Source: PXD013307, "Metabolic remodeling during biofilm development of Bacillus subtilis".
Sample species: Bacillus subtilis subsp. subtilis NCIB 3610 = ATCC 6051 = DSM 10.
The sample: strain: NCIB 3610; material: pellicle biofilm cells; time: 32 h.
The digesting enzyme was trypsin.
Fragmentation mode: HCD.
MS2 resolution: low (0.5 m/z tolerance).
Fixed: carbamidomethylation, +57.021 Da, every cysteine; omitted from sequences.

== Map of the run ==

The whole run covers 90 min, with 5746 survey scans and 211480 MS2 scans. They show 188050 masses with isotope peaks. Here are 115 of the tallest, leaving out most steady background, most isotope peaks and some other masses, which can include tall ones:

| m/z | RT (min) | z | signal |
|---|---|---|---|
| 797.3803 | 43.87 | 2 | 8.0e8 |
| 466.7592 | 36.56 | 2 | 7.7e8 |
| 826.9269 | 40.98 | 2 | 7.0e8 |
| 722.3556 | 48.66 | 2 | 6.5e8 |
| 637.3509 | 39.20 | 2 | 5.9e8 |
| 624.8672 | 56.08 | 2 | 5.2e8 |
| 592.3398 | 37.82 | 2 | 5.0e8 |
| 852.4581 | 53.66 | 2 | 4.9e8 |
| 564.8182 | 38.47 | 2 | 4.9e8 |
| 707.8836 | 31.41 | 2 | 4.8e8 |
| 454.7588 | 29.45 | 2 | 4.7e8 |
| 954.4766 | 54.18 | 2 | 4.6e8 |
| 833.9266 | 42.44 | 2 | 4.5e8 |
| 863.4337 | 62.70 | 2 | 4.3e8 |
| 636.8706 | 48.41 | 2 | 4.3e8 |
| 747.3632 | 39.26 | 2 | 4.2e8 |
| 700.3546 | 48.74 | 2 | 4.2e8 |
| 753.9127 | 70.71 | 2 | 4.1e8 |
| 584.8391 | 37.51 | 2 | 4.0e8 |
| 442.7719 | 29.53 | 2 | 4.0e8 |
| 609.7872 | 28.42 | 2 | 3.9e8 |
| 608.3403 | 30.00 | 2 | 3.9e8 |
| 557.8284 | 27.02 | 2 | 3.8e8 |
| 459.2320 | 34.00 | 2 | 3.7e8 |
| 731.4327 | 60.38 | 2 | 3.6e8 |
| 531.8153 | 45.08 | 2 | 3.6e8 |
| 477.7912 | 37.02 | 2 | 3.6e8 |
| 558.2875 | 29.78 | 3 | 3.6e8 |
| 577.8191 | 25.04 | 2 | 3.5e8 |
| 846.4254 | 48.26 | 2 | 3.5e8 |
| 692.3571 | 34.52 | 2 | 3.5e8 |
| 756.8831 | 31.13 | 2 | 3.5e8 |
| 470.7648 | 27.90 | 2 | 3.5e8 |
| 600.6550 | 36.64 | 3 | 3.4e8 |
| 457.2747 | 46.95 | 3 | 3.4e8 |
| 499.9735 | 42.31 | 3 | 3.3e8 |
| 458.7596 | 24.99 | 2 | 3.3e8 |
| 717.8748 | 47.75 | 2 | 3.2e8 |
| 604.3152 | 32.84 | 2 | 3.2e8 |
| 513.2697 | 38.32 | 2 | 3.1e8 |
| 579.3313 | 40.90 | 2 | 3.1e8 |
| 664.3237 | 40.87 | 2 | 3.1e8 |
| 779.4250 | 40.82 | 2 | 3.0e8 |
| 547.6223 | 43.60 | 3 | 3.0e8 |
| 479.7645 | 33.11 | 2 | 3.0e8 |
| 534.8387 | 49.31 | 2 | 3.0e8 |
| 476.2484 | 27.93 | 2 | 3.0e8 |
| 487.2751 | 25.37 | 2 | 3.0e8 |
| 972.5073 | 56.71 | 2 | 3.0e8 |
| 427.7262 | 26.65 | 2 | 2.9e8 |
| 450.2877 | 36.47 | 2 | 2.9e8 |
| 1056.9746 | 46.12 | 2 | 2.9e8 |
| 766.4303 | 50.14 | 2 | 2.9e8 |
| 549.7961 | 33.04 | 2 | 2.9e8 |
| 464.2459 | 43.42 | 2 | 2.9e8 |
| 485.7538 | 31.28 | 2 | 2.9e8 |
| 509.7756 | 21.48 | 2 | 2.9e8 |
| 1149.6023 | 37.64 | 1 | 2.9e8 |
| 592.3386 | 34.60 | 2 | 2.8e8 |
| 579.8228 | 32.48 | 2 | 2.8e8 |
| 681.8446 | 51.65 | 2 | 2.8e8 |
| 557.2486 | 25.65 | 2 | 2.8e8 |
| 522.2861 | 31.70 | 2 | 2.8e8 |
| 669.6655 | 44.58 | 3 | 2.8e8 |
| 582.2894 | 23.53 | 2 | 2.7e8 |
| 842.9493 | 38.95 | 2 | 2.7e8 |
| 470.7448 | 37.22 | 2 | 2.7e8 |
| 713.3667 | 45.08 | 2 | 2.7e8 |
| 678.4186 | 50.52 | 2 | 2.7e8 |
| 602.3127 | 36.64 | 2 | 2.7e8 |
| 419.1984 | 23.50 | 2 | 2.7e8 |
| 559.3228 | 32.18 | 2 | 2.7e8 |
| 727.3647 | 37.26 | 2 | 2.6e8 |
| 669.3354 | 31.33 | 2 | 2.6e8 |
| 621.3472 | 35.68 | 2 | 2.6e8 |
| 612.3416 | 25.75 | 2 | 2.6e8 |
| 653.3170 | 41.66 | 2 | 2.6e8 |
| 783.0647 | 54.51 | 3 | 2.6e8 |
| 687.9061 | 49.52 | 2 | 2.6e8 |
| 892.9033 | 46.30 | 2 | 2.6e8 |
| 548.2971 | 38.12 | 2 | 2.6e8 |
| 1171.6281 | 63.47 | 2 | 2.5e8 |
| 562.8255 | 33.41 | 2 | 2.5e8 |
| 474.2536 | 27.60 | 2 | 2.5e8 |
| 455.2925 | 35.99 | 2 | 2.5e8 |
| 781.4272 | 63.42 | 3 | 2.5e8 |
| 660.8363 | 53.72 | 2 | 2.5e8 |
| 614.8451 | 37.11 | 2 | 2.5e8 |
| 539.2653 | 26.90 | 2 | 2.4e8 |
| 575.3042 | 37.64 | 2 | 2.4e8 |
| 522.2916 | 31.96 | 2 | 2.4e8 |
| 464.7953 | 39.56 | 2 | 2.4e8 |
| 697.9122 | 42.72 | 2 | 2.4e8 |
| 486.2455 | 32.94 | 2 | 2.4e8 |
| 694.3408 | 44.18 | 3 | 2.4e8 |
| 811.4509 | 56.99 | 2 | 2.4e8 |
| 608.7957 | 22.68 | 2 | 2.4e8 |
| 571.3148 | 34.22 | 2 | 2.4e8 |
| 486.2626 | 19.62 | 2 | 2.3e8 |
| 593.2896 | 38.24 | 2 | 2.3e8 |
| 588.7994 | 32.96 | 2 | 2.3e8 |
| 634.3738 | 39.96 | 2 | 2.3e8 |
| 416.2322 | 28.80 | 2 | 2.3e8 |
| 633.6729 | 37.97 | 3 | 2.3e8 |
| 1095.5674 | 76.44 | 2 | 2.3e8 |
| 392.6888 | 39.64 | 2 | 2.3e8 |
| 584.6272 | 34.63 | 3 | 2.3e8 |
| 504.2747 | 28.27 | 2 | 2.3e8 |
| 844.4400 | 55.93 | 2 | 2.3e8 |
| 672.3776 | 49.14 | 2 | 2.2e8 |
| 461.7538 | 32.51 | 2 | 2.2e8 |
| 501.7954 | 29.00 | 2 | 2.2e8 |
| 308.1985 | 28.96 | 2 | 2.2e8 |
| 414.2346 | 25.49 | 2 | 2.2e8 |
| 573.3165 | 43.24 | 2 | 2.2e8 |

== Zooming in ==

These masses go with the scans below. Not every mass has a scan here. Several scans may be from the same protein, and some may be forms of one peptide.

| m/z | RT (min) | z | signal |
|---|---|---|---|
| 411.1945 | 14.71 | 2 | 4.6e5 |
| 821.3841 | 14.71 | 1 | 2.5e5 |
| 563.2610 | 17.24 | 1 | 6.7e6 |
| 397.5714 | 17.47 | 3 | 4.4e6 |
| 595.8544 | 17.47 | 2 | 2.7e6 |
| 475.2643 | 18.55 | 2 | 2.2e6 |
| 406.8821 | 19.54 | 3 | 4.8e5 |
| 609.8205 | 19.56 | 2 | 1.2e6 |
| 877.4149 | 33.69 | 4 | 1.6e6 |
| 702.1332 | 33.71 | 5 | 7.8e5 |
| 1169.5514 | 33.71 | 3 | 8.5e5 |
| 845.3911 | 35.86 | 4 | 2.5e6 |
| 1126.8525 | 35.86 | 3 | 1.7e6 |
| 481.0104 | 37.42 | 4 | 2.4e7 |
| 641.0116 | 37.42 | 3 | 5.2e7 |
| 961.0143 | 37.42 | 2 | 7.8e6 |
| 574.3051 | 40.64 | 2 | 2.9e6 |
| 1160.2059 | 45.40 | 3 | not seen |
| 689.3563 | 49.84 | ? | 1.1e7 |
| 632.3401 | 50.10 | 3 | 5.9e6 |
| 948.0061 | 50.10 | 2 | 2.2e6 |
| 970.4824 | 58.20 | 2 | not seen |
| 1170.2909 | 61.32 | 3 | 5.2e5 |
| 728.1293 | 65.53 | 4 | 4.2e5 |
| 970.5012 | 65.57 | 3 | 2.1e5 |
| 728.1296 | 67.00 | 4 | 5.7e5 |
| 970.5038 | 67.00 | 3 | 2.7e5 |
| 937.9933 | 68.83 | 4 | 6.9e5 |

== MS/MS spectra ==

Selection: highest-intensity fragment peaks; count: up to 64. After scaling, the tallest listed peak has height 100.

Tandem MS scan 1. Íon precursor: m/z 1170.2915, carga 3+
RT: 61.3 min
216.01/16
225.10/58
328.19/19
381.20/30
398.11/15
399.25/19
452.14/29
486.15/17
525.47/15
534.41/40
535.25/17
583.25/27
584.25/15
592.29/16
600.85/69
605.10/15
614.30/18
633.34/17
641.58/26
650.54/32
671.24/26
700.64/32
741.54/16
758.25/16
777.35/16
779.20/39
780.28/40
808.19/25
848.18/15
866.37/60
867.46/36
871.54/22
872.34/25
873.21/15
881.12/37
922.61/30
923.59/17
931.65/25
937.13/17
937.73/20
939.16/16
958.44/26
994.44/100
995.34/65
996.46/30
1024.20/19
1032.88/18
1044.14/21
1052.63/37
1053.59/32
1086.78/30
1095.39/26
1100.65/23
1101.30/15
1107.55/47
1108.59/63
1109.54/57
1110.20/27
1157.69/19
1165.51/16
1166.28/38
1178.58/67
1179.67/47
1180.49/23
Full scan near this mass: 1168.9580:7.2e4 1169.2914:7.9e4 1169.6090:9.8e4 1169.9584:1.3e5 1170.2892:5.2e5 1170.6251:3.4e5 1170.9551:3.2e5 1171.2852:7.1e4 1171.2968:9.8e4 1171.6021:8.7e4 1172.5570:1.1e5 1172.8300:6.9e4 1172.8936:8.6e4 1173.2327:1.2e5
Putative peptide: HSPLVHSITNNVVTNFTANGLLALGASPVMAYAK at M+1
Match confidence: fairly high
Could also be: HSPLVHSITNNVVTNFTAN(deam)GLLALGASPVMAYAK, very low
Source protein: Hydroxyethylthiazole kinase (thiM, P39593)
Fragment annotation under the best match: 225.10 = b2 | 381.20 = y3 | 452.14 = y4 | 534.41 = b5 | 535.25 = b5 iso1 | 583.25 = y5 | 600.85 = b11(2+) | 650.54 = b12(2+) | 671.24 = b6 | 758.25 = b7 | 779.20 = y7 | 866.37 = y8 | 867.46 = y8 iso1 | 871.54 = b8 | 881.12 = b16(2+) | 922.61 = b17-H2O(2+) | 931.65 = b17(2+) | 939.16 = y19-H2O(2+) | 994.44 = y10 | 995.34 = y10 iso1 | 1024.20 = b19(2+) | 1052.63 = b20(2+) | 1107.55 = y11 | 1165.51 = b22(2+) | 1178.58 = y12 | 1179.67 = y12 iso1

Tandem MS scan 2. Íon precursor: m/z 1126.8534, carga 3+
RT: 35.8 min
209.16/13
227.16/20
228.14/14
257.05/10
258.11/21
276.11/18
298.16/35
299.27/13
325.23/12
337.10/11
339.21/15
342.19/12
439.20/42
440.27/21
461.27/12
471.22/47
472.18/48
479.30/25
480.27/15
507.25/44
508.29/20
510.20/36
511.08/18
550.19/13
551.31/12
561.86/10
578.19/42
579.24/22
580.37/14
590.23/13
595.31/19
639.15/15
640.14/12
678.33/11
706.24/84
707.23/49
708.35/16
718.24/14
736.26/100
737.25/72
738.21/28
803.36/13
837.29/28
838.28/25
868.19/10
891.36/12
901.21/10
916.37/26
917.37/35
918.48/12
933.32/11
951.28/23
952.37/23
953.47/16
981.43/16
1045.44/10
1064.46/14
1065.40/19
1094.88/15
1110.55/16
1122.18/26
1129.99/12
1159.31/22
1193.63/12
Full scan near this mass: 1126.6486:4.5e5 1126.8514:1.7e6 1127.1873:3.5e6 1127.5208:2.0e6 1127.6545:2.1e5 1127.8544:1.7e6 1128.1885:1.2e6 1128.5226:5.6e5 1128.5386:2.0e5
Putative peptide: LGGAAHAQPIKLDYCSNCNDELNTPEAYEK
Match confidence: high
Source protein: Glucose-6-phosphate 1-dehydrogenase (zwf, P54547)
Fragment annotation: 276.11 = y2 | 439.20 = y3 | 507.25 = b6 | 508.29 = b6 iso1 | 510.20 = y4 | 550.19 = a7 | 578.19 = b7 | 639.15 = y5 | 706.24 = b8 | 707.23 = b8 iso1 | 718.24 = y6-H2O or b14(2+) | 736.26 = y6 | 803.36 = b9 | 837.29 = y7 | 916.37 = b10 | 933.32 = y8-H2O | 951.28 = y8 | 1064.46 = y9

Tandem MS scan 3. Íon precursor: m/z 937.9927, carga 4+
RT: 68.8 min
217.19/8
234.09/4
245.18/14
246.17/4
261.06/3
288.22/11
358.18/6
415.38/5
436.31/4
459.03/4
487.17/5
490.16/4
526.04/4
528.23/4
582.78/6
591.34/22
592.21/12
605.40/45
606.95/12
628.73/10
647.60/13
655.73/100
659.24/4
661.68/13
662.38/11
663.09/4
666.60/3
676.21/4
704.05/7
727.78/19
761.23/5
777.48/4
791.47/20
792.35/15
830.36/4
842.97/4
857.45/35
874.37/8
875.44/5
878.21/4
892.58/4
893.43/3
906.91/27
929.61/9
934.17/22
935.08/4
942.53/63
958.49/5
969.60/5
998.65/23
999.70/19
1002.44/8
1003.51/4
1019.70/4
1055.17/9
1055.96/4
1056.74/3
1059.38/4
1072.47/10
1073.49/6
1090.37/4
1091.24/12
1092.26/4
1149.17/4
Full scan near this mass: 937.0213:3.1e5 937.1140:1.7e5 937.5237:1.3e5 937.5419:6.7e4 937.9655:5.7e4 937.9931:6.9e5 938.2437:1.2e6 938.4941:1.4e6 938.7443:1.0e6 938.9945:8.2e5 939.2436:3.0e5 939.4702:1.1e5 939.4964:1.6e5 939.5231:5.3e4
Putative peptide: SGALRDMVQNHIMQMVALLAMEPPIKLNTEEIR
Match confidence: high
Source protein: Glucose-6-phosphate 1-dehydrogenase (zwf, P54547)
Fragment annotation: 288.22 = y2 | 605.40 = b11(2+) | 606.95 = y10(2+) | 628.73 = b17(3+) | 655.73 = y11(2+) | 661.68 = b12(2+) | 727.78 = b20(3+) or b13(2+) | 791.47 = b14(2+) | 830.36 = b8 | 874.37 = y7 | 875.44 = y7 iso1 | 906.91 = b16(2+) | 934.17 = y16(2+) | 958.49 = b9 | 969.60 = y17(2+) | 998.65 = b18(2+) | 1002.44 = y8 | 1003.51 = y8 iso1 | 1055.17 = b19(2+) | 1072.47 = b10 | 1073.49 = b10 iso1

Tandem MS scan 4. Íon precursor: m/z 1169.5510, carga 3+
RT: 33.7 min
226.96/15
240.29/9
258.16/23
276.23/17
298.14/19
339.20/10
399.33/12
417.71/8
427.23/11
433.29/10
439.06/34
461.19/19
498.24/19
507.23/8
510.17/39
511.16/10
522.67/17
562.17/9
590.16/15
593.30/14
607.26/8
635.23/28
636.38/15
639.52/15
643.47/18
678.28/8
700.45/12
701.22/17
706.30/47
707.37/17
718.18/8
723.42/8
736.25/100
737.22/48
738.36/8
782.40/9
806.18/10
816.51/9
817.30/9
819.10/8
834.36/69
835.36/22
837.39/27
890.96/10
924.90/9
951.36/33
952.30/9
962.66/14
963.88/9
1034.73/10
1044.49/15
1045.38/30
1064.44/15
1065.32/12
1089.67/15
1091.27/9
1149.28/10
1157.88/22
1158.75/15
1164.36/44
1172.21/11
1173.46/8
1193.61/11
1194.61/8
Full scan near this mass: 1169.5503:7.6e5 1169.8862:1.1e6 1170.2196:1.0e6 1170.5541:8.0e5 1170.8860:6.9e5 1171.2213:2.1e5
Relative to scan 2, the neutral mass is about 128.09 Da heavier. Shared peaks include that scan's y3, y4, y6, y7, y8 and y9. Moved by the same mass: scan 2's b6 to 635.23 (b7 here), b7 to 706.30 (b8 here), b8 to 834.36 (b9 here), b10 to 1044.49 (b11 here).
Putative peptide: KLGGAAHAQPIKLDYCSNCNDELNTPEAYEK
Match confidence: high
Source protein: Glucose-6-phosphate 1-dehydrogenase (zwf, P54547)
Fragment annotation: 417.71 = b9(2+) | 427.23 = b5 | 439.06 = y3 | 498.24 = b6 | 510.17 = y4 | 511.16 = y4 iso1 | 522.67 = b11(2+) | 607.26 = a7 | 635.23 = b7 | 636.38 = b7 iso1 | 643.47 = b13(2+) | 678.28 = a8 | 706.30 = b8 | 707.37 = b8 iso1 | 736.25 = y6 | 737.22 = y6 iso1 | 782.40 = b15(2+) | 817.30 = b9-NH3 | 834.36 = b9 | 835.36 = b9 iso1 | 837.39 = y7 | 951.36 = y8 | 952.30 = y8 iso1 | 1044.49 = b11 | 1064.44 = y9 | 1065.32 = y9 iso1 | 1193.61 = y10 | 1194.61 = y10 iso1

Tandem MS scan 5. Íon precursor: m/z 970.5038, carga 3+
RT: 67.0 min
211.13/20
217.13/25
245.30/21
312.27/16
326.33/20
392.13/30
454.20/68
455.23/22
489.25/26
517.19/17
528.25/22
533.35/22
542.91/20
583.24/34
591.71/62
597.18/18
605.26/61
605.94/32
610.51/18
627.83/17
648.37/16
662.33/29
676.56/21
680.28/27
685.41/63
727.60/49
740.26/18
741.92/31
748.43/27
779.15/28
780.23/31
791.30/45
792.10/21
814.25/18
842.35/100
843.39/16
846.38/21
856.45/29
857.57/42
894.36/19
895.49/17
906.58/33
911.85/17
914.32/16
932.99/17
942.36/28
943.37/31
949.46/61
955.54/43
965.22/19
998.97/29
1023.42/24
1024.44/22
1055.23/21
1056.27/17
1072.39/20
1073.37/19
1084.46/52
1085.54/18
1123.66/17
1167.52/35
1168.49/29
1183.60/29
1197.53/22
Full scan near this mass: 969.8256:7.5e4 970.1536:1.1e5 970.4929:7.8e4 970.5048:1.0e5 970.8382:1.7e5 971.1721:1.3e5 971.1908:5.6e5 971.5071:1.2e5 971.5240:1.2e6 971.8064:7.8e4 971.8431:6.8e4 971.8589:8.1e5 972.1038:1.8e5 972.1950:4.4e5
Compared with scan 3, the neutral mass is about 839.45 Da lighter. Shared peaks include scan 3's b10, b11(2+), b14(2+), b16(2+), b18(2+) and b19(2+).
Putative peptide: SGALRDMVQNHIMQMVALLAM(ox)EPPIK
Match confidence: fairly high
Source protein: Glucose-6-phosphate 1-dehydrogenase (zwf, P54547)
Fragment annotation: 454.20 = y4 | 455.23 = y4 iso1 | 583.24 = y5 | 605.26 = b11(2+) | 727.60 = b13(2+) or b20(3+) | 791.30 = b14(2+) | 906.58 = b16(2+) | 914.32 = y8 | 932.99 = b17-H2O(2+) | 942.36 = b17(2+) | 998.97 = b18(2+) | 1055.23 = b19(2+) | 1072.39 = b10 | 1197.53 = y11

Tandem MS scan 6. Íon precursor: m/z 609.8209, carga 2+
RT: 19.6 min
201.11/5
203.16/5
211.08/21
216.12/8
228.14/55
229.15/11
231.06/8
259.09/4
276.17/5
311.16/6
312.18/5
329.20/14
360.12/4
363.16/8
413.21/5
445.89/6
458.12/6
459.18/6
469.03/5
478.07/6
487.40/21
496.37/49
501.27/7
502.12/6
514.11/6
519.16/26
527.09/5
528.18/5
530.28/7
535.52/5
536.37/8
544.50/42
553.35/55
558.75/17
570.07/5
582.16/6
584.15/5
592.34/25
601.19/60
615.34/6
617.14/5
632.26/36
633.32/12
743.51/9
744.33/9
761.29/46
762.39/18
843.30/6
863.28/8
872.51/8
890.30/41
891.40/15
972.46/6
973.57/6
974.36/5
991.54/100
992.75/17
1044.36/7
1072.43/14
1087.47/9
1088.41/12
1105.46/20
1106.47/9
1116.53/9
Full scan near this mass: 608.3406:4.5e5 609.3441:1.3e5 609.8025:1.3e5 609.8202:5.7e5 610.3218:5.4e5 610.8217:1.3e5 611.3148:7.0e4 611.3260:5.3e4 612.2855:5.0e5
Putative peptide: LNTEEIRSEK
Match confidence: high
Source protein: Glucose-6-phosphate 1-dehydrogenase (zwf, P54547)
Fragment annotation: 211.08 = b2-NH3 | 228.14 = b2 | 259.09 = y2-NH3 | 276.17 = y2 | 311.16 = b3-H2O | 329.20 = b3 | 363.16 = y3 | 458.12 = b4 | 487.40 = y8-H2O(2+) | 496.37 = y8(2+) | 501.27 = y4-H2O | 519.16 = y4 | 553.35 = y9(2+) | 570.07 = b5-NH3 | 601.19 = precursor-H2O(2+) | 615.34 = y5-NH3 | 632.26 = y5 | 633.32 = y5 iso1 | 744.33 = y6-NH3 | 761.29 = y6 | 762.39 = y6 iso1 | 872.51 = y7-H2O | 890.30 = y7 | 891.40 = y7 iso1 | 991.54 = y8 | 1072.43 = b9 | 1087.47 = y9-H2O | 1088.41 = y9-NH3 | 1105.46 = y9 | 1106.47 = y9 iso1

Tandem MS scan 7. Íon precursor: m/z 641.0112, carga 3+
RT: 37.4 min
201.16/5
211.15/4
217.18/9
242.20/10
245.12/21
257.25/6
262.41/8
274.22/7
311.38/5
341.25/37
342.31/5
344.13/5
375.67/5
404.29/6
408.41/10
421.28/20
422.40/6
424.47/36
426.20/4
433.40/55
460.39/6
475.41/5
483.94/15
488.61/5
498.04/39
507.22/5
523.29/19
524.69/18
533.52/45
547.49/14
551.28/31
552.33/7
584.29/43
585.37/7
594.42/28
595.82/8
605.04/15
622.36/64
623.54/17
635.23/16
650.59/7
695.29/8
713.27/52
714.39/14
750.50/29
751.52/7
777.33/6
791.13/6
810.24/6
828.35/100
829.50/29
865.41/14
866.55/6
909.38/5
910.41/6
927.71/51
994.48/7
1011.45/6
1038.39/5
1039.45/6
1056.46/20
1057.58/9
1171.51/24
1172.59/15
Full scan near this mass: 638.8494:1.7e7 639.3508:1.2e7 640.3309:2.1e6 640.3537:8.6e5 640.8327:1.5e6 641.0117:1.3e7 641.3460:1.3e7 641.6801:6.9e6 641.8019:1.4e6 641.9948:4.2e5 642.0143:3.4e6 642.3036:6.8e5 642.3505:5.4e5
Putative peptide: ALRPIAKDEVDEYFVR
Match confidence: high
Source protein: Glucose-6-phosphate 1-dehydrogenase (zwf, P54547)
Fragment annotation: 274.22 = y2 | 341.25 = b3 | 375.67 = b7(2+) | 404.29 = y3-NH3 | 421.28 = y3 | 422.40 = y3 iso1 | 424.47 = b8-H2O(2+) | 433.40 = b8(2+) | 498.04 = b9(2+) | 523.29 = a5 | 547.49 = b10(2+) | 551.28 = b5 | 552.33 = b5 iso1 | 584.29 = y4 | 585.37 = y4 iso1 | 594.42 = a6 | 595.82 = b11-H2O(2+) | 605.04 = b11(2+) | 622.36 = b6 | 623.54 = b6 iso1 | 635.23 = precursor-H2O(3+) | 650.59 = y10(2+) | 695.29 = y5-H2O | 713.27 = y5 | 714.39 = y5 iso1 | 750.50 = b7 | 751.52 = b7 iso1 | 791.13 = y13(2+) | 828.35 = y6 | 829.50 = y6 iso1 | 909.38 = y7-H2O | 910.41 = y7-NH3 | 994.48 = b9 | 1039.45 = y8-NH3 | 1056.46 = y8 | 1057.58 = y8 iso1 | 1171.51 = y9 | 1172.59 = y9 iso1

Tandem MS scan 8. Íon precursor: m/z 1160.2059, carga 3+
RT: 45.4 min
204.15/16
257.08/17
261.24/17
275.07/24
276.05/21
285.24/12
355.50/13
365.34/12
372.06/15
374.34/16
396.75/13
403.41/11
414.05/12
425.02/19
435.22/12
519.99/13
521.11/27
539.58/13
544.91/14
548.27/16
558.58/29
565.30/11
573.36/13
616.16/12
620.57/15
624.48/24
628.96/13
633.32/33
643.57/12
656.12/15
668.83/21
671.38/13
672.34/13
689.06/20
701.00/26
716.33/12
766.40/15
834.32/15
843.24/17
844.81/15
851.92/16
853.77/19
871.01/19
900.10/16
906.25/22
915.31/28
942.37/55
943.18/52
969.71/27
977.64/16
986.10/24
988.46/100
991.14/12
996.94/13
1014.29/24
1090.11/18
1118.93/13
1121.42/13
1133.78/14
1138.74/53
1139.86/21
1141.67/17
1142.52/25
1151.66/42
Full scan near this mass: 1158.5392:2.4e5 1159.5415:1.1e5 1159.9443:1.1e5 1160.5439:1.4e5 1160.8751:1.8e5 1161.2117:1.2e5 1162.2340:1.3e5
Putative peptide: YHAGEIDGVPVPAYTDEDNVAPDSNTETFVAGK
Match confidence: fairly high
Source protein: Glucose-6-phosphate 1-dehydrogenase (zwf, P54547)
Fragment annotation: 204.15 = y2 | 257.08 = y3-H2O | 261.24 = y5(2+) | 275.07 = y3 | 372.06 = b3 | 374.34 = y4 | 521.11 = y5 | 633.32 = y12(2+) | 668.83 = y13(2+) | 671.38 = b6 | 834.32 = y8-H2O or b16-H2O(2+) | 843.24 = b8 or b16(2+) | 942.37 = b9 | 1138.74 = b11 | 1139.86 = b11 iso1

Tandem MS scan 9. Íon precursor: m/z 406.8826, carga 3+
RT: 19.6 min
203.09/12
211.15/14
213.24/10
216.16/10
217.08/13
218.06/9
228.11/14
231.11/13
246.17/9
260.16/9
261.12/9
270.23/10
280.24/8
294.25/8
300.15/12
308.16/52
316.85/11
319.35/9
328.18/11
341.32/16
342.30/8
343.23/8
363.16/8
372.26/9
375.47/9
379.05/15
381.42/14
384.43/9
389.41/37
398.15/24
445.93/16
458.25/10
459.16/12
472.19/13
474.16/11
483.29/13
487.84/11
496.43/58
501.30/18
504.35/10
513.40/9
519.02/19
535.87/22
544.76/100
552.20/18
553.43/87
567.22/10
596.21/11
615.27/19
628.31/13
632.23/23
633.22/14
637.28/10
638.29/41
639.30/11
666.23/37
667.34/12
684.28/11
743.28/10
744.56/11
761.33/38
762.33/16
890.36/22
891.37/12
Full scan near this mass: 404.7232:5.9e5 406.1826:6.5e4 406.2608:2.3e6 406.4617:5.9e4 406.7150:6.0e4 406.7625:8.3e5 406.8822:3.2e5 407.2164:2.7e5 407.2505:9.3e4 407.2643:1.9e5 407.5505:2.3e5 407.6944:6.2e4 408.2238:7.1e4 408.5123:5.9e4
Same neutral mass as scan 6, in a different charge state and at about the same time. Shared peaks include scan 6's b4, y3, y4, y5, y6, y7, y8(2+) and y9(2+).
Putative peptide: LNTEEIRSEK
Match confidence: high
Source protein: Glucose-6-phosphate 1-dehydrogenase (zwf, P54547)
Fragment annotation: 228.11 = b2 | 294.25 = b5(2+) | 316.85 = y5(2+) | 363.16 = y3 | 381.42 = y6(2+) | 445.93 = y7(2+) | 458.25 = b4 | 472.19 = b8(2+) | 496.43 = y8(2+) | 519.02 = y4 | 553.43 = y9(2+) | 632.23 = y5 | 761.33 = y6 | 762.33 = y6 iso1 | 890.36 = y7 | 891.37 = y7 iso1

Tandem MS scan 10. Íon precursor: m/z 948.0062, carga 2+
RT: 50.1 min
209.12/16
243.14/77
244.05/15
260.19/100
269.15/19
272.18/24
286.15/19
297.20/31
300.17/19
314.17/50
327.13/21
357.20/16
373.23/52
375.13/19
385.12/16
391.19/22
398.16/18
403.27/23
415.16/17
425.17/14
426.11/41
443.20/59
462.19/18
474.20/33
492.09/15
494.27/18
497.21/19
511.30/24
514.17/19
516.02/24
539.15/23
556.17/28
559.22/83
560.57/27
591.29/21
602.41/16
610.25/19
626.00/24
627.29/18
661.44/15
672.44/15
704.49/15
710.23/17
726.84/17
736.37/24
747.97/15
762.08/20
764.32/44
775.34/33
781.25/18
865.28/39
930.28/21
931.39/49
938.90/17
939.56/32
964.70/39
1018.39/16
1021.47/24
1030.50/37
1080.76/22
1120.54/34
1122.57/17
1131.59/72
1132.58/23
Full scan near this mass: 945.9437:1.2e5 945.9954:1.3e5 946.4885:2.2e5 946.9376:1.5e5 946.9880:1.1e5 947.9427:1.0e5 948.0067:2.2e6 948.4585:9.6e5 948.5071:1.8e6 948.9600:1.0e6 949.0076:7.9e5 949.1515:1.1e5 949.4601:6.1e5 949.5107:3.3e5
Putative peptide: GNAAEIAHTVGVTDWLIK
Match confidence: high
Source protein: Hydroxyethylthiazole kinase (thiM, P39593)
Fragment annotation: 243.14 = b3 | 260.19 = y2 | 286.15 = a4 | 314.17 = b4 | 373.23 = y3 | 415.16 = a5 | 425.17 = b5-H2O | 426.11 = b5-NH3 | 443.20 = b5 | 516.02 = y9(2+) | 539.15 = b6-NH3 | 556.17 = b6 | 559.22 = y4 | 610.25 = b7-NH3 | 627.29 = b7 | 726.84 = y13(2+) | 736.37 = a8 | 764.32 = b8 | 775.34 = y6 | 865.28 = b9 | 931.39 = y8 | 938.90 = precursor-H2O(2+) | 1021.47 = b11 | 1030.50 = y9 | 1120.54 = b12 | 1131.59 = y10 | 1132.58 = y10 iso1

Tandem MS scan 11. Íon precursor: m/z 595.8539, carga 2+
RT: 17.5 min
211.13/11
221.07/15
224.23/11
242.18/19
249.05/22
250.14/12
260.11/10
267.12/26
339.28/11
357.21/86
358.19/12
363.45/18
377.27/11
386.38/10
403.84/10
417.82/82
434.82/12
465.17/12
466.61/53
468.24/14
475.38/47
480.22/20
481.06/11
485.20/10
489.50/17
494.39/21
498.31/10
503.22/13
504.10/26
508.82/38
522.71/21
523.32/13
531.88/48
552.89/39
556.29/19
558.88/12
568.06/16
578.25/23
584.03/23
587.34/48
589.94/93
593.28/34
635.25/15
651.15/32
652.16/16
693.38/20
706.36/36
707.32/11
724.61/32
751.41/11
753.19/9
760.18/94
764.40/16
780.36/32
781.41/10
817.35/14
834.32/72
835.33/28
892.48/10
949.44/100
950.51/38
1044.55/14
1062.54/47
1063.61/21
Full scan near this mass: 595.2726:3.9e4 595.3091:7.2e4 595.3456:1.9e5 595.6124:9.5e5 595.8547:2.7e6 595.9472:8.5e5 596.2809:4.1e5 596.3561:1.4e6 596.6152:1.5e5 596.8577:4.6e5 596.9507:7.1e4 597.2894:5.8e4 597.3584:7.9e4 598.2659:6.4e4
Against scan 4, this peptide measures about 2315.94 Da lighter. Recurring here: that scan's b6, b7, b8, b9, b9(2+) and b11.
Putative peptide: KLGGAAHAQPIK
Match confidence: high
Source protein: Glucose-6-phosphate 1-dehydrogenase (zwf, P54547)
Fragment annotation: 242.18 = b2 | 260.11 = y2 | 357.21 = y3 | 358.19 = y3 iso1 | 417.82 = b9(2+) | 468.24 = y4-NH3 | 475.38 = y10(2+) | 480.22 = b6-H2O | 485.20 = y4 | 498.31 = b6 | 531.88 = y11(2+) | 556.29 = y5 | 635.25 = b7 | 693.38 = y6 | 706.36 = b8 | 707.32 = b8 iso1 | 764.40 = y7 | 817.35 = b9-NH3 | 834.32 = b9 | 892.48 = y9 | 949.44 = y10 | 950.51 = y10 iso1 | 1044.55 = b11 | 1062.54 = y11 | 1063.61 = y11 iso1

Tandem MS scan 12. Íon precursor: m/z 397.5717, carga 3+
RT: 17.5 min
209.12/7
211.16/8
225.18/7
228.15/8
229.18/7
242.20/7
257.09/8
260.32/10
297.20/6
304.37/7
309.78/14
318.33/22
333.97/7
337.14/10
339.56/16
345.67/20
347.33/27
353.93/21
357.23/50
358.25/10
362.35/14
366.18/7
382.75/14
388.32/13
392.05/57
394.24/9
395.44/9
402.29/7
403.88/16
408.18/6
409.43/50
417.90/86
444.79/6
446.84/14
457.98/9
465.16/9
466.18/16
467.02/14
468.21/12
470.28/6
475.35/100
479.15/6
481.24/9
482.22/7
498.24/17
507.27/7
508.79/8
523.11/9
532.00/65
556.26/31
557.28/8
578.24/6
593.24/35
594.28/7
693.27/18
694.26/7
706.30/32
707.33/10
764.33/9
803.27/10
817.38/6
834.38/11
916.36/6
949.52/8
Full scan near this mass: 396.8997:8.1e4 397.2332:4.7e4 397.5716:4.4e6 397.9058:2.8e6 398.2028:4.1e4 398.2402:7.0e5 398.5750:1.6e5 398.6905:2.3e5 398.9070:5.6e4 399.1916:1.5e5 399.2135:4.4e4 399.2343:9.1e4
The same neutral mass as scan 11, in a different charge state and at about the same time. Shared peaks include scan 11's b9(2+), y3, y5, y6, y7, y10, y10(2+) and y11(2+).
Putative peptide: KLGGAAHAQPIK
Match confidence: high
Source protein: Glucose-6-phosphate 1-dehydrogenase (zwf, P54547)
Fragment annotation: 225.18 = b2-NH3 | 318.33 = b7(2+) | 347.33 = y6(2+) | 353.93 = b8(2+) | 357.23 = y3 | 358.25 = y3 iso1 | 382.75 = y7(2+) | 417.90 = b9(2+) | 446.84 = y9(2+) | 466.18 = b10(2+) | 475.35 = y10(2+) | 481.24 = b6-NH3 | 498.24 = b6 | 532.00 = y11(2+) | 556.26 = y5 | 557.28 = y5 iso1 | 693.27 = y6 | 694.26 = y6 iso1 | 706.30 = b8 | 707.33 = b8 iso1 | 764.33 = y7 | 834.38 = b9 | 949.52 = y10

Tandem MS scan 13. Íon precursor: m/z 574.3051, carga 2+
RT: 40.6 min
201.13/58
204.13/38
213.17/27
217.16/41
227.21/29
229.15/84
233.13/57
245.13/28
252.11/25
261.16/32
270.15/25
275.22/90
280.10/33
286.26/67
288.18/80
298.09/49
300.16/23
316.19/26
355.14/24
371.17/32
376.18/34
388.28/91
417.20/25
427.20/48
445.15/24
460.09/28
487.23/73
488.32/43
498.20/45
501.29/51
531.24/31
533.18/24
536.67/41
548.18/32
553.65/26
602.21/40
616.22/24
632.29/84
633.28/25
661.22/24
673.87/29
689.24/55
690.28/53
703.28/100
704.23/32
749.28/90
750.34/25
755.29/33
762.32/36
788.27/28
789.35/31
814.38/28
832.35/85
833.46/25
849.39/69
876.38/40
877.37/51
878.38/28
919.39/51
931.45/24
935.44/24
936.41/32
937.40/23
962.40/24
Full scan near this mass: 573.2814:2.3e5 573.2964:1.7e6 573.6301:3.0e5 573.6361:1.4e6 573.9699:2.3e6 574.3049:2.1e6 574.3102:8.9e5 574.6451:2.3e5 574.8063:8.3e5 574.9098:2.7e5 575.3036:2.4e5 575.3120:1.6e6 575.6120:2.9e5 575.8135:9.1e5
Putative peptide: ESVEAMIIAGK
Match confidence: high
Source protein: Hydroxyethylthiazole kinase (thiM, P39593)
Fragment annotation: 204.13 = y2 | 217.16 = b2 | 275.22 = y3 | 288.18 = a3 | 298.09 = b3-H2O | 316.19 = b3 | 388.28 = y4 | 417.20 = a4 | 427.20 = b4-H2O | 445.15 = b4 | 501.29 = y5 | 632.29 = y6 | 633.28 = y6 iso1 | 703.28 = y7 | 704.23 = y7 iso1 | 814.38 = y8-H2O | 832.35 = y8 | 833.46 = y8 iso1 | 931.45 = y9

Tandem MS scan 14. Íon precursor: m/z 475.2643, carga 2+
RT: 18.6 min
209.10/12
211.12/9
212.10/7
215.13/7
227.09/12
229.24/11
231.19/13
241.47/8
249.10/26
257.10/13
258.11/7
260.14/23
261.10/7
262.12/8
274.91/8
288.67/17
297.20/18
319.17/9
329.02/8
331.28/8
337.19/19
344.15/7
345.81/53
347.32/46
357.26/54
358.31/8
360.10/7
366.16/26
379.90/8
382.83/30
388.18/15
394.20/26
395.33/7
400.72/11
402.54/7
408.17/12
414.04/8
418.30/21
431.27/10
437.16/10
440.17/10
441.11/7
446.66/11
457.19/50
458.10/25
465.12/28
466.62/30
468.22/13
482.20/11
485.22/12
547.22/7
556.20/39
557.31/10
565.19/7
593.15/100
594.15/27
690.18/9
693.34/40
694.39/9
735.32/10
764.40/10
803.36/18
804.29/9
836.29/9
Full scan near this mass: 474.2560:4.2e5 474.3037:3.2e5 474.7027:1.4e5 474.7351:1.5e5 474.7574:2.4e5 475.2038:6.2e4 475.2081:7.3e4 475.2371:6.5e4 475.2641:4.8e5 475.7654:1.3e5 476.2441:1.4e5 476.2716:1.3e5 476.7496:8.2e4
Against scan 11, this peptide measures about 241.18 Da lighter. The peaks in common include that scan's y2, y3, y4, y5, y6 and y7. Shifted by that mass: scan 11's b6 to 257.10 (b4 here), b7 to 394.20 (b5 here), b8 to 465.12 (b6 here), b9 to 593.15 (b7 here), b11 to 803.36 (b9 here).
Putative peptide: GGAAHAQPIK
Match confidence: high
Source protein: Glucose-6-phosphate 1-dehydrogenase (zwf, P54547)
Fragment annotation: 257.10 = b4 | 260.14 = y2 | 345.81 = b8(2+) | 347.32 = y6(2+) | 357.26 = y3 | 358.31 = y3 iso1 | 382.83 = y7(2+) | 394.20 = b5 | 395.33 = b5 iso1 | 418.30 = y8(2+) | 446.66 = y9(2+) | 465.12 = b6 | 468.22 = y4-NH3 | 485.22 = y4 | 556.20 = y5 | 557.31 = y5 iso1 | 565.19 = a7 | 593.15 = b7 | 594.15 = b7 iso1 | 690.18 = b8 | 693.34 = y6 | 694.39 = y6 iso1 | 764.40 = y7 | 803.36 = b9 | 804.29 = b9 iso1

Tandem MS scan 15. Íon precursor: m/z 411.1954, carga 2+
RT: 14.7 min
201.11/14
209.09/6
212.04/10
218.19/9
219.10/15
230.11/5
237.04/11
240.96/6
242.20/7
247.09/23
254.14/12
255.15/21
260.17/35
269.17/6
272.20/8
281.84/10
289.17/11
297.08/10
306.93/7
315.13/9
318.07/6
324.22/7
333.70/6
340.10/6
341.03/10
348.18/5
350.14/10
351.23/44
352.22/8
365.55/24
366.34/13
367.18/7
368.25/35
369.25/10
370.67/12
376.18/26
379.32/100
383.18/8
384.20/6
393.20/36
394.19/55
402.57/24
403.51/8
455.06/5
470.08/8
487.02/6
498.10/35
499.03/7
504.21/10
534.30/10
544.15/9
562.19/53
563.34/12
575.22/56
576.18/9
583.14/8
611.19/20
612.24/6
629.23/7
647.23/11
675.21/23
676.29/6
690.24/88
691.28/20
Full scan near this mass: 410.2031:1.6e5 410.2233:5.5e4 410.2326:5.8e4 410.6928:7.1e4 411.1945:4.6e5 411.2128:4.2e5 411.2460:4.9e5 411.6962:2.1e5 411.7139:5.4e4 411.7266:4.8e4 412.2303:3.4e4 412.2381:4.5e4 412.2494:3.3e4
Putative peptide: MDAQSAAK
Match confidence: high
Source protein: Hydroxyethylthiazole kinase (thiM, P39593)
Fragment annotation: 201.11 = y2-NH3 | 218.19 = y2 | 219.10 = a2 | 247.09 = b2 | 272.20 = y3-NH3 | 289.17 = y3 | 318.07 = b3 | 376.18 = y4 | 504.21 = y5 | 575.22 = y6 | 576.18 = y6 iso1 | 675.21 = b7 | 676.29 = b7 iso1 | 690.24 = y7 | 691.28 = y7 iso1

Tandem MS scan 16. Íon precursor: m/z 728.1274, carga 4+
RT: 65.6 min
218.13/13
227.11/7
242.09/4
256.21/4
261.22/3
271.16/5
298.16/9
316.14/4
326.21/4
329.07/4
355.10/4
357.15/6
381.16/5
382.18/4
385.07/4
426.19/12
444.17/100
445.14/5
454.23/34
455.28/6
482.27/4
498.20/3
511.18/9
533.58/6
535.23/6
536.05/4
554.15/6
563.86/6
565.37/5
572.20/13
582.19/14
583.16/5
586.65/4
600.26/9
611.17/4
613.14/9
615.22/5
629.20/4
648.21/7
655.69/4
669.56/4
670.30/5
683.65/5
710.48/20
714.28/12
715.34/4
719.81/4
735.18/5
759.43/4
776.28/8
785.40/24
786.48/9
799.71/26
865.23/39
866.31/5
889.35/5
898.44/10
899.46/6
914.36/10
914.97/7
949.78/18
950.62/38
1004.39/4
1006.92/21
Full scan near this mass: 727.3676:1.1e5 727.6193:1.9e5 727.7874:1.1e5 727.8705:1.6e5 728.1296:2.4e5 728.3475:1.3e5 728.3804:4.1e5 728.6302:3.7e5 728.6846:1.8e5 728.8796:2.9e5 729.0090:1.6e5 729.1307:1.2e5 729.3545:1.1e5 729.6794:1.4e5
Putative peptide: SGALRDM(ox)VQNHIMQMVALLAMEPPIK
Match confidence: fairly high
Could also be: SGALRDMVQNHIM(ox)QMVALLAMEPPIK, very low
Source protein: Glucose-6-phosphate 1-dehydrogenase (zwf, P54547)
Fragment annotation under the best match: 242.09 = y2-H2O | 329.07 = b4 | 357.15 = y3 | 454.23 = y4 | 455.28 = y4 iso1 | 565.37 = y5-H2O | 572.20 = a6 | 582.19 = b6-H2O | 583.16 = b6-H2O iso1 | 600.26 = b6 | 613.14 = b11(2+) | 714.28 = y6 | 715.34 = y6 iso1 | 785.40 = y7 | 799.71 = b14(2+) | 865.23 = b15(2+) | 898.44 = y8 | 899.46 = y8 iso1 | 914.36 = b16(2+) | 949.78 = b17(2+) | 1006.92 = b18(2+)

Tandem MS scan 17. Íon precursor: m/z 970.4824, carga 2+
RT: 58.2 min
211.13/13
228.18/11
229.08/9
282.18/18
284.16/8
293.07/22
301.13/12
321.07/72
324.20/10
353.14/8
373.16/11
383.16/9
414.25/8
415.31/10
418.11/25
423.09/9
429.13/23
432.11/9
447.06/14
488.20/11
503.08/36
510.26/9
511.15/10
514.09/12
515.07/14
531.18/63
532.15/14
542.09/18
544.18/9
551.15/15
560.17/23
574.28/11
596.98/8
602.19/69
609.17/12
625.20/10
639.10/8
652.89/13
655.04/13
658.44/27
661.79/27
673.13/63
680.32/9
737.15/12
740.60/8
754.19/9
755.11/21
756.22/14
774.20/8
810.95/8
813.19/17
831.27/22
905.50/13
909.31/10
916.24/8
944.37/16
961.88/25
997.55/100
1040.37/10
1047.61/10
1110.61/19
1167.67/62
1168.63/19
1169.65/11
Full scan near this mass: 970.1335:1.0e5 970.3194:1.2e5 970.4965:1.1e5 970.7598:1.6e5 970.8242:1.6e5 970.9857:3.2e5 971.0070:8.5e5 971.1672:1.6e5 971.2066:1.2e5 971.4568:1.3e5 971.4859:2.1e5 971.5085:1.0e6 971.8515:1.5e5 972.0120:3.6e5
Putative peptide: ESDDLLVKDGLHWWNI
Match confidence: high
Source protein: Glucose-6-phosphate 1-dehydrogenase (zwf, P54547)
Fragment annotation: 414.25 = y3-H2O | 429.13 = b4-H2O | 432.11 = y3 | 447.06 = b4 | 542.09 = b5-H2O | 560.17 = b5 | 673.13 = b6 | 754.19 = b7-H2O | 755.11 = y5 or b13(2+) | 997.55 = b9-H2O | 1040.37 = y8 | 1167.67 = b11-H2O

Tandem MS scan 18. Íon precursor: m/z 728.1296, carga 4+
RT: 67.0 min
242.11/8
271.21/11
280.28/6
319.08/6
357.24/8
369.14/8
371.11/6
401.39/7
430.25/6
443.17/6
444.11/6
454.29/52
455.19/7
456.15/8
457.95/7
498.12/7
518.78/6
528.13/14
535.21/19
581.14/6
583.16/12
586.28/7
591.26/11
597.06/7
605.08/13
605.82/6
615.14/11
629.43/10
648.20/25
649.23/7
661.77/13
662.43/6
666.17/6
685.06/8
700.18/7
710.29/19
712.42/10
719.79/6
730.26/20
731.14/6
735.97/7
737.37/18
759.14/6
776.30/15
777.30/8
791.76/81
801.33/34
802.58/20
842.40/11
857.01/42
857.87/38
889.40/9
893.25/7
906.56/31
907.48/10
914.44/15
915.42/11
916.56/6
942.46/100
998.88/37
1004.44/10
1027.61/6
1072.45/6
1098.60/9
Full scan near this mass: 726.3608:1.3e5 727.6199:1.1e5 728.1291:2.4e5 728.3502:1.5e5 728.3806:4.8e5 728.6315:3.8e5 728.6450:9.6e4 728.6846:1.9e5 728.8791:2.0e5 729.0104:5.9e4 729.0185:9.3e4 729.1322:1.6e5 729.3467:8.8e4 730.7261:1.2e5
The same neutral mass as scan 5, at another charge and at about the same time. Shared peaks include scan 5's b10, b14(2+), b16(2+), b18(2+), y4 and y8.
Putative peptide: SGALRDMVQNHIMQMVALLAM(ox)EPPIK
Match confidence: high
Source protein: Glucose-6-phosphate 1-dehydrogenase (zwf, P54547)
Fragment annotation: 242.11 = y2-H2O | 357.24 = y3 | 454.29 = y4 | 455.19 = y4 iso1 | 583.16 = y5 or b6-NH3 | 661.77 = b12(2+) | 719.79 = y13-H2O(2+) | 730.26 = y6 | 791.76 = b14(2+) | 801.33 = y7 | 842.40 = y15-NH3(2+) or y15-H2O(2+) | 857.01 = b15(2+) | 906.56 = b16(2+) | 914.44 = y8 | 915.42 = y8 iso1 | 998.88 = b18(2+) | 1027.61 = y9 | 1072.45 = b10 | 1098.60 = y10

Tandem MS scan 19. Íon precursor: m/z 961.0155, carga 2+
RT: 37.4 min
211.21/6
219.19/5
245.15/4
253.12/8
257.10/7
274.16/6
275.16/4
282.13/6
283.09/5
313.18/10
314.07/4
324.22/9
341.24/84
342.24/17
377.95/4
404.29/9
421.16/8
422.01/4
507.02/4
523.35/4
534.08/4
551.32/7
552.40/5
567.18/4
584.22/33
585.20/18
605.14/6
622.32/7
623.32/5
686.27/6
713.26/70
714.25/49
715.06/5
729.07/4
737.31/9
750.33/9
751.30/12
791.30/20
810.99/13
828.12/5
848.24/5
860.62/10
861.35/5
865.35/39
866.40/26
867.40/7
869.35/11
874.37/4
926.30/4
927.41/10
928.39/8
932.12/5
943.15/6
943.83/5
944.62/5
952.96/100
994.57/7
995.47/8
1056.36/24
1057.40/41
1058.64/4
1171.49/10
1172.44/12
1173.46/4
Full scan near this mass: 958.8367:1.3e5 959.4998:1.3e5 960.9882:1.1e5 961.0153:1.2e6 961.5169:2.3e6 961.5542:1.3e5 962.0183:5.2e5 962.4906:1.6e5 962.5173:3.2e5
The same neutral mass as scan 7, in a different charge state and at about the same time. The peaks in common include that scan's b9, y2, y4, y5, y6, y8, y9 and y13(2+).
Putative peptide: ALRPIAKDEVDEYFVR
Match confidence: high
Source protein: Glucose-6-phosphate 1-dehydrogenase (zwf, P54547)
Fragment annotation: 257.10 = y2-NH3 | 274.16 = y2 | 313.18 = a3 | 324.22 = b3-NH3 | 341.24 = b3 | 523.35 = a5 | 551.32 = b5 | 567.18 = y4-NH3 | 584.22 = y4 | 622.32 = b6 | 713.26 = y5 | 750.33 = b7 | 791.30 = y13(2+) | 828.12 = y6 | 865.35 = b8 | 866.40 = b8 iso1 | 869.35 = y14(2+) | 927.41 = y7 | 952.96 = precursor-NH3(2+) | 994.57 = b9 | 1056.36 = y8 | 1171.49 = y9

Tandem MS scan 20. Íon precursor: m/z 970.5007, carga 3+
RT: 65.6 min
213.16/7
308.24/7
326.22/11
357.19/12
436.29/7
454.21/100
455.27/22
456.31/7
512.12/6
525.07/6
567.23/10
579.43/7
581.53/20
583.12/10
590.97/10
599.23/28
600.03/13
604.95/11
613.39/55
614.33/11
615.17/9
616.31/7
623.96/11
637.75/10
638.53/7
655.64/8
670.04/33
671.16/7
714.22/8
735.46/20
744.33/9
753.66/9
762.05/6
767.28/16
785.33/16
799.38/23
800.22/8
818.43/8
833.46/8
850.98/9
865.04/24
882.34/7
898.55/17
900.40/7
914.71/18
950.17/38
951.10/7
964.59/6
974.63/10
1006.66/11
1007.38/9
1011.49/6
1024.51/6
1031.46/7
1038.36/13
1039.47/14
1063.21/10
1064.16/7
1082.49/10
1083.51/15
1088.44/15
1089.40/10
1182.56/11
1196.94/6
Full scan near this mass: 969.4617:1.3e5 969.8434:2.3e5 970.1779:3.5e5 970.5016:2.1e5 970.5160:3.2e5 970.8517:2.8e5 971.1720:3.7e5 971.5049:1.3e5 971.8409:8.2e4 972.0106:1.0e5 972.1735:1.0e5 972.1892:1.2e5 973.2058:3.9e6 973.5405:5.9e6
Same neutral mass as scan 16, at another charge and at about the same time. The peaks in common include scan 16's b16(2+), b17(2+), b18(2+), y3, y4, y6, y7 and y8.
Putative peptide: SGALRDM(ox)VQNHIMQMVALLAMEPPIK
Match confidence: high
Source protein: Glucose-6-phosphate 1-dehydrogenase (zwf, P54547)
Fragment annotation: 357.19 = y3 | 436.29 = y4-H2O | 454.21 = y4 | 455.27 = y4 iso1 | 583.12 = b6-NH3 or y5 | 613.39 = b11(2+) | 670.04 = b12(2+) | 714.22 = y6 | 735.46 = b13(2+) | 767.28 = y7-H2O | 785.33 = y7 | 799.38 = b14(2+) | 865.04 = b15(2+) | 898.55 = y8 | 914.71 = b16(2+) | 950.17 = b17(2+) | 964.59 = precursor-H2O(3+) | 1006.66 = b18(2+) | 1011.49 = y9 | 1063.21 = b19(2+) | 1082.49 = y10 or y19(2+) | 1088.44 = b10 | 1089.40 = b10 iso1

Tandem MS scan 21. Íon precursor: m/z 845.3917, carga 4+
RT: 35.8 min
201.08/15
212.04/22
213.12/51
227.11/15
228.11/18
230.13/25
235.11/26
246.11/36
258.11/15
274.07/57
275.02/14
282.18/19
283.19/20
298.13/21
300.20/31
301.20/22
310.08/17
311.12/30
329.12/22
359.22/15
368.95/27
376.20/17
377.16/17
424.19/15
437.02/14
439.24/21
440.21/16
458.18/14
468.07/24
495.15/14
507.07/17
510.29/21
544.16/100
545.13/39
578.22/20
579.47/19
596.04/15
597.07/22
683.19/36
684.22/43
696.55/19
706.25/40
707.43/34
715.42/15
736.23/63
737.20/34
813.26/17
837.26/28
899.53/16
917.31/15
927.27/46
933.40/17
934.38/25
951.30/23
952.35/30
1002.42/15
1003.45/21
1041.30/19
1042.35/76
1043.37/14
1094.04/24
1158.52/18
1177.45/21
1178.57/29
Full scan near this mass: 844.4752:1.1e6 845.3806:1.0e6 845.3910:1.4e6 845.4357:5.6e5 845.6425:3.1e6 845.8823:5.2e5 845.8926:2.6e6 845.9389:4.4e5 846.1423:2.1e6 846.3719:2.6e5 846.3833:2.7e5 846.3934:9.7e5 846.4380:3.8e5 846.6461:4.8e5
Same neutral mass as scan 2, at another charge and at about the same time. Shared peaks include that scan's b6, b7, b8, y3, y4, y6, y7 and y8.
Putative peptide: LGGAAHAQPIKLDYCSNCNDELNTPEAYEK
Match confidence: fairly high
Source protein: Glucose-6-phosphate 1-dehydrogenase (zwf, P54547)
Fragment annotation: 228.11 = b3 | 258.11 = y2-H2O | 439.24 = y3 | 507.07 = b6 | 510.29 = y4 | 578.22 = b7 | 579.47 = b12(2+) | 706.25 = b8 | 736.23 = y6 | 737.20 = y6 iso1 | 837.26 = y7 | 933.40 = y8-H2O | 934.38 = y8-NH3 or y23(3+) | 951.30 = y8

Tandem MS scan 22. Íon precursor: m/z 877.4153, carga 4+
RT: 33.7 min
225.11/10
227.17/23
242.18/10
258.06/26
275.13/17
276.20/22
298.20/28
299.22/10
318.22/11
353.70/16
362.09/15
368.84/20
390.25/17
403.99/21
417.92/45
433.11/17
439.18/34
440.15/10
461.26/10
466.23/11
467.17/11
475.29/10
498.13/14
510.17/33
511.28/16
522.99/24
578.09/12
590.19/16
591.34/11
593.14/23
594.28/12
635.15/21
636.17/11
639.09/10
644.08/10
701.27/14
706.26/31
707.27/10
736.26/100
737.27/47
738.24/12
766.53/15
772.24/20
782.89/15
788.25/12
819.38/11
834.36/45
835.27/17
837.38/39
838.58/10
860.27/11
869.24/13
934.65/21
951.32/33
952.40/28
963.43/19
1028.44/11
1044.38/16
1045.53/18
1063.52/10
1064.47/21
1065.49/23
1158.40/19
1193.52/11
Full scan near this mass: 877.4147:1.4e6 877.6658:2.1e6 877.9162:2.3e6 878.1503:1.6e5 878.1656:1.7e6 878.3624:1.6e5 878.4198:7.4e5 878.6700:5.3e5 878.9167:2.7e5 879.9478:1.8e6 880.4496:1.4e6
The same neutral mass as scan 4, in a different charge state and at about the same time. The peaks in common include scan 4's b11(2+), y3, y4, y6, y7, y8, y9 and y10.
Putative peptide: KLGGAAHAQPIKLDYCSNCNDELNTPEAYEK
Match confidence: high
Source protein: Glucose-6-phosphate 1-dehydrogenase (zwf, P54547)
Fragment annotation: 225.11 = b2-NH3 | 242.18 = b2 | 258.06 = y2-H2O | 276.20 = y2 | 318.22 = b7(2+) | 353.70 = b8(2+) | 368.84 = y6(2+) | 417.92 = b9(2+) | 439.18 = y3 | 440.15 = y3 iso1 | 466.23 = b10(2+) | 498.13 = b6 | 510.17 = y4 | 522.99 = b11(2+) | 639.09 = y5 | 706.26 = b8 | 707.27 = b8 iso1 | 736.26 = y6 | 737.27 = y6 iso1 | 834.36 = b9 | 835.27 = b9 iso1 | 837.38 = y7 | 934.65 = y23(3+) | 951.32 = y8 | 963.43 = b18(2+) or y16-H2O(2+) | 1064.47 = y9 | 1193.52 = y10

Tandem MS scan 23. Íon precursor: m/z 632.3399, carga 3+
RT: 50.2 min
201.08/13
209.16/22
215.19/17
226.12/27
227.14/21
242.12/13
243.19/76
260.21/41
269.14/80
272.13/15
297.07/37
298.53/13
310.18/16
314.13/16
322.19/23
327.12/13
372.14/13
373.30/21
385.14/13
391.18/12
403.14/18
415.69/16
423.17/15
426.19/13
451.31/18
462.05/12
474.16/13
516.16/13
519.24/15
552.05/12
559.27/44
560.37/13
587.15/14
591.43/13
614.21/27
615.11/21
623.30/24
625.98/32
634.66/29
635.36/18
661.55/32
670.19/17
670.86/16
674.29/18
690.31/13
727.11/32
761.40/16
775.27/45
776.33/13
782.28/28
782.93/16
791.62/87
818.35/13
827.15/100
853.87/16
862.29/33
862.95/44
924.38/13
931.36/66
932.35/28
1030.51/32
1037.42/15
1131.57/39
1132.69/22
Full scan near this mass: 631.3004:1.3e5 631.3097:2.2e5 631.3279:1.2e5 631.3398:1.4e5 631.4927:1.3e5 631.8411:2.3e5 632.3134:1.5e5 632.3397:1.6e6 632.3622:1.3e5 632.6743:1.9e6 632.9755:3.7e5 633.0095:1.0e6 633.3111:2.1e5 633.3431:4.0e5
The same neutral mass as scan 10, in a different charge state and at about the same time. Recurring here: that scan's y3, y4, y6, y8, y9, y9(2+), y10 and y13(2+).
Putative peptide: GNAAEIAHTVGVTDWLIK
Match confidence: high
Source protein: Hydroxyethylthiazole kinase (thiM, P39593)
Fragment annotation: 242.12 = y2-H2O | 260.21 = y2 | 297.07 = b4-NH3 | 314.13 = b4 | 373.30 = y3 | 516.16 = y9(2+) | 559.27 = y4 | 560.37 = y4 iso1 | 634.66 = y11(2+) | 670.19 = y12(2+) | 674.29 = y5 | 727.11 = y13(2+) | 775.27 = y6 | 776.33 = y6 iso1 | 791.62 = y14(2+) | 827.15 = y15(2+) | 862.95 = y16(2+) | 931.36 = y8 | 932.35 = y8 iso1 | 1030.51 = y9 | 1131.57 = y10 | 1132.69 = y10 iso1

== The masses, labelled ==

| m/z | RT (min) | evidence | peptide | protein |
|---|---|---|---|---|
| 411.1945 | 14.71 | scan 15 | MDAQSAAK | thiM |
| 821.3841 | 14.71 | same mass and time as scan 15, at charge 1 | MDAQSAAK | thiM |
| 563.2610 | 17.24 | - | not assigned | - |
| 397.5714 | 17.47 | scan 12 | KLGGAAHAQPIK | zwf |
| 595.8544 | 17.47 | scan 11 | KLGGAAHAQPIK | zwf |
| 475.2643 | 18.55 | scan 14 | GGAAHAQPIK | zwf |
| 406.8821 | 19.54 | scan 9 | LNTEEIRSEK | zwf |
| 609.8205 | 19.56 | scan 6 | LNTEEIRSEK | zwf |
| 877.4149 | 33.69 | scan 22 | KLGGAAHAQPIKLDYCSNCNDELNTPEAYEK | zwf |
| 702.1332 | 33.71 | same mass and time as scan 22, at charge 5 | KLGGAAHAQPIKLDYCSNCNDELNTPEAYEK | zwf |
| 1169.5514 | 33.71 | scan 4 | KLGGAAHAQPIKLDYCSNCNDELNTPEAYEK | zwf |
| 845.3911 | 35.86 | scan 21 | LGGAAHAQPIKLDYCSNCNDELNTPEAYEK | zwf |
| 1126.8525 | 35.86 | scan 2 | LGGAAHAQPIKLDYCSNCNDELNTPEAYEK | zwf |
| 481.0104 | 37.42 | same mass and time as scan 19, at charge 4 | ALRPIAKDEVDEYFVR | zwf |
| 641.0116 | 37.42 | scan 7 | ALRPIAKDEVDEYFVR | zwf |
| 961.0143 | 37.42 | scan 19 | ALRPIAKDEVDEYFVR | zwf |
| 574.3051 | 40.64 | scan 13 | ESVEAMIIAGK | thiM |
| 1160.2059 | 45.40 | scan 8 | YHAGEIDGVPVPAYTDEDNVAPDSNTETFVAGK | zwf |
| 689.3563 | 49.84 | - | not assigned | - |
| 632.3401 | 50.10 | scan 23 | GNAAEIAHTVGVTDWLIK | thiM |
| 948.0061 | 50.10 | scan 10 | GNAAEIAHTVGVTDWLIK | thiM |
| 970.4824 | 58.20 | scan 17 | ESDDLLVKDGLHWWNI | zwf |
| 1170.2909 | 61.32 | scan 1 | HSPLVHSITNNVVTNFTANGLLALGASPVMAYAK at M+1 | thiM |
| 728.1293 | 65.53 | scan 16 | SGALRDM(ox)VQNHIMQMVALLAMEPPIK (site uncertain) | zwf |
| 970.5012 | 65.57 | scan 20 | SGALRDM(ox)VQNHIMQMVALLAMEPPIK | zwf |
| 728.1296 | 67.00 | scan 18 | SGALRDMVQNHIMQMVALLAM(ox)EPPIK | zwf |
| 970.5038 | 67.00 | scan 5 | SGALRDMVQNHIMQMVALLAM(ox)EPPIK | zwf |
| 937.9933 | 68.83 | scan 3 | SGALRDMVQNHIMQMVALLAMEPPIKLNTEEIR | zwf |

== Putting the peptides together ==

- Scans 1, 10, 13, 15 and 23: 4 peptides of Hydroxyethylthiazole kinase (thiM, P39593). These scans cover residues 1-8, 16-49, 72-82 and 122-139 of its 272 residues.
- Scans 2, 3, 4, 5, 6, 7, 8, 9, 11, 12, 14, 16, 17, 18, 19, 20, 21 and 22: 10 peptides of Glucose-6-phosphate 1-dehydrogenase (zwf, P54547). These scans cover residues 231-266, 272-287, 290-322, 392-422 and 474-489 of its 489 residues.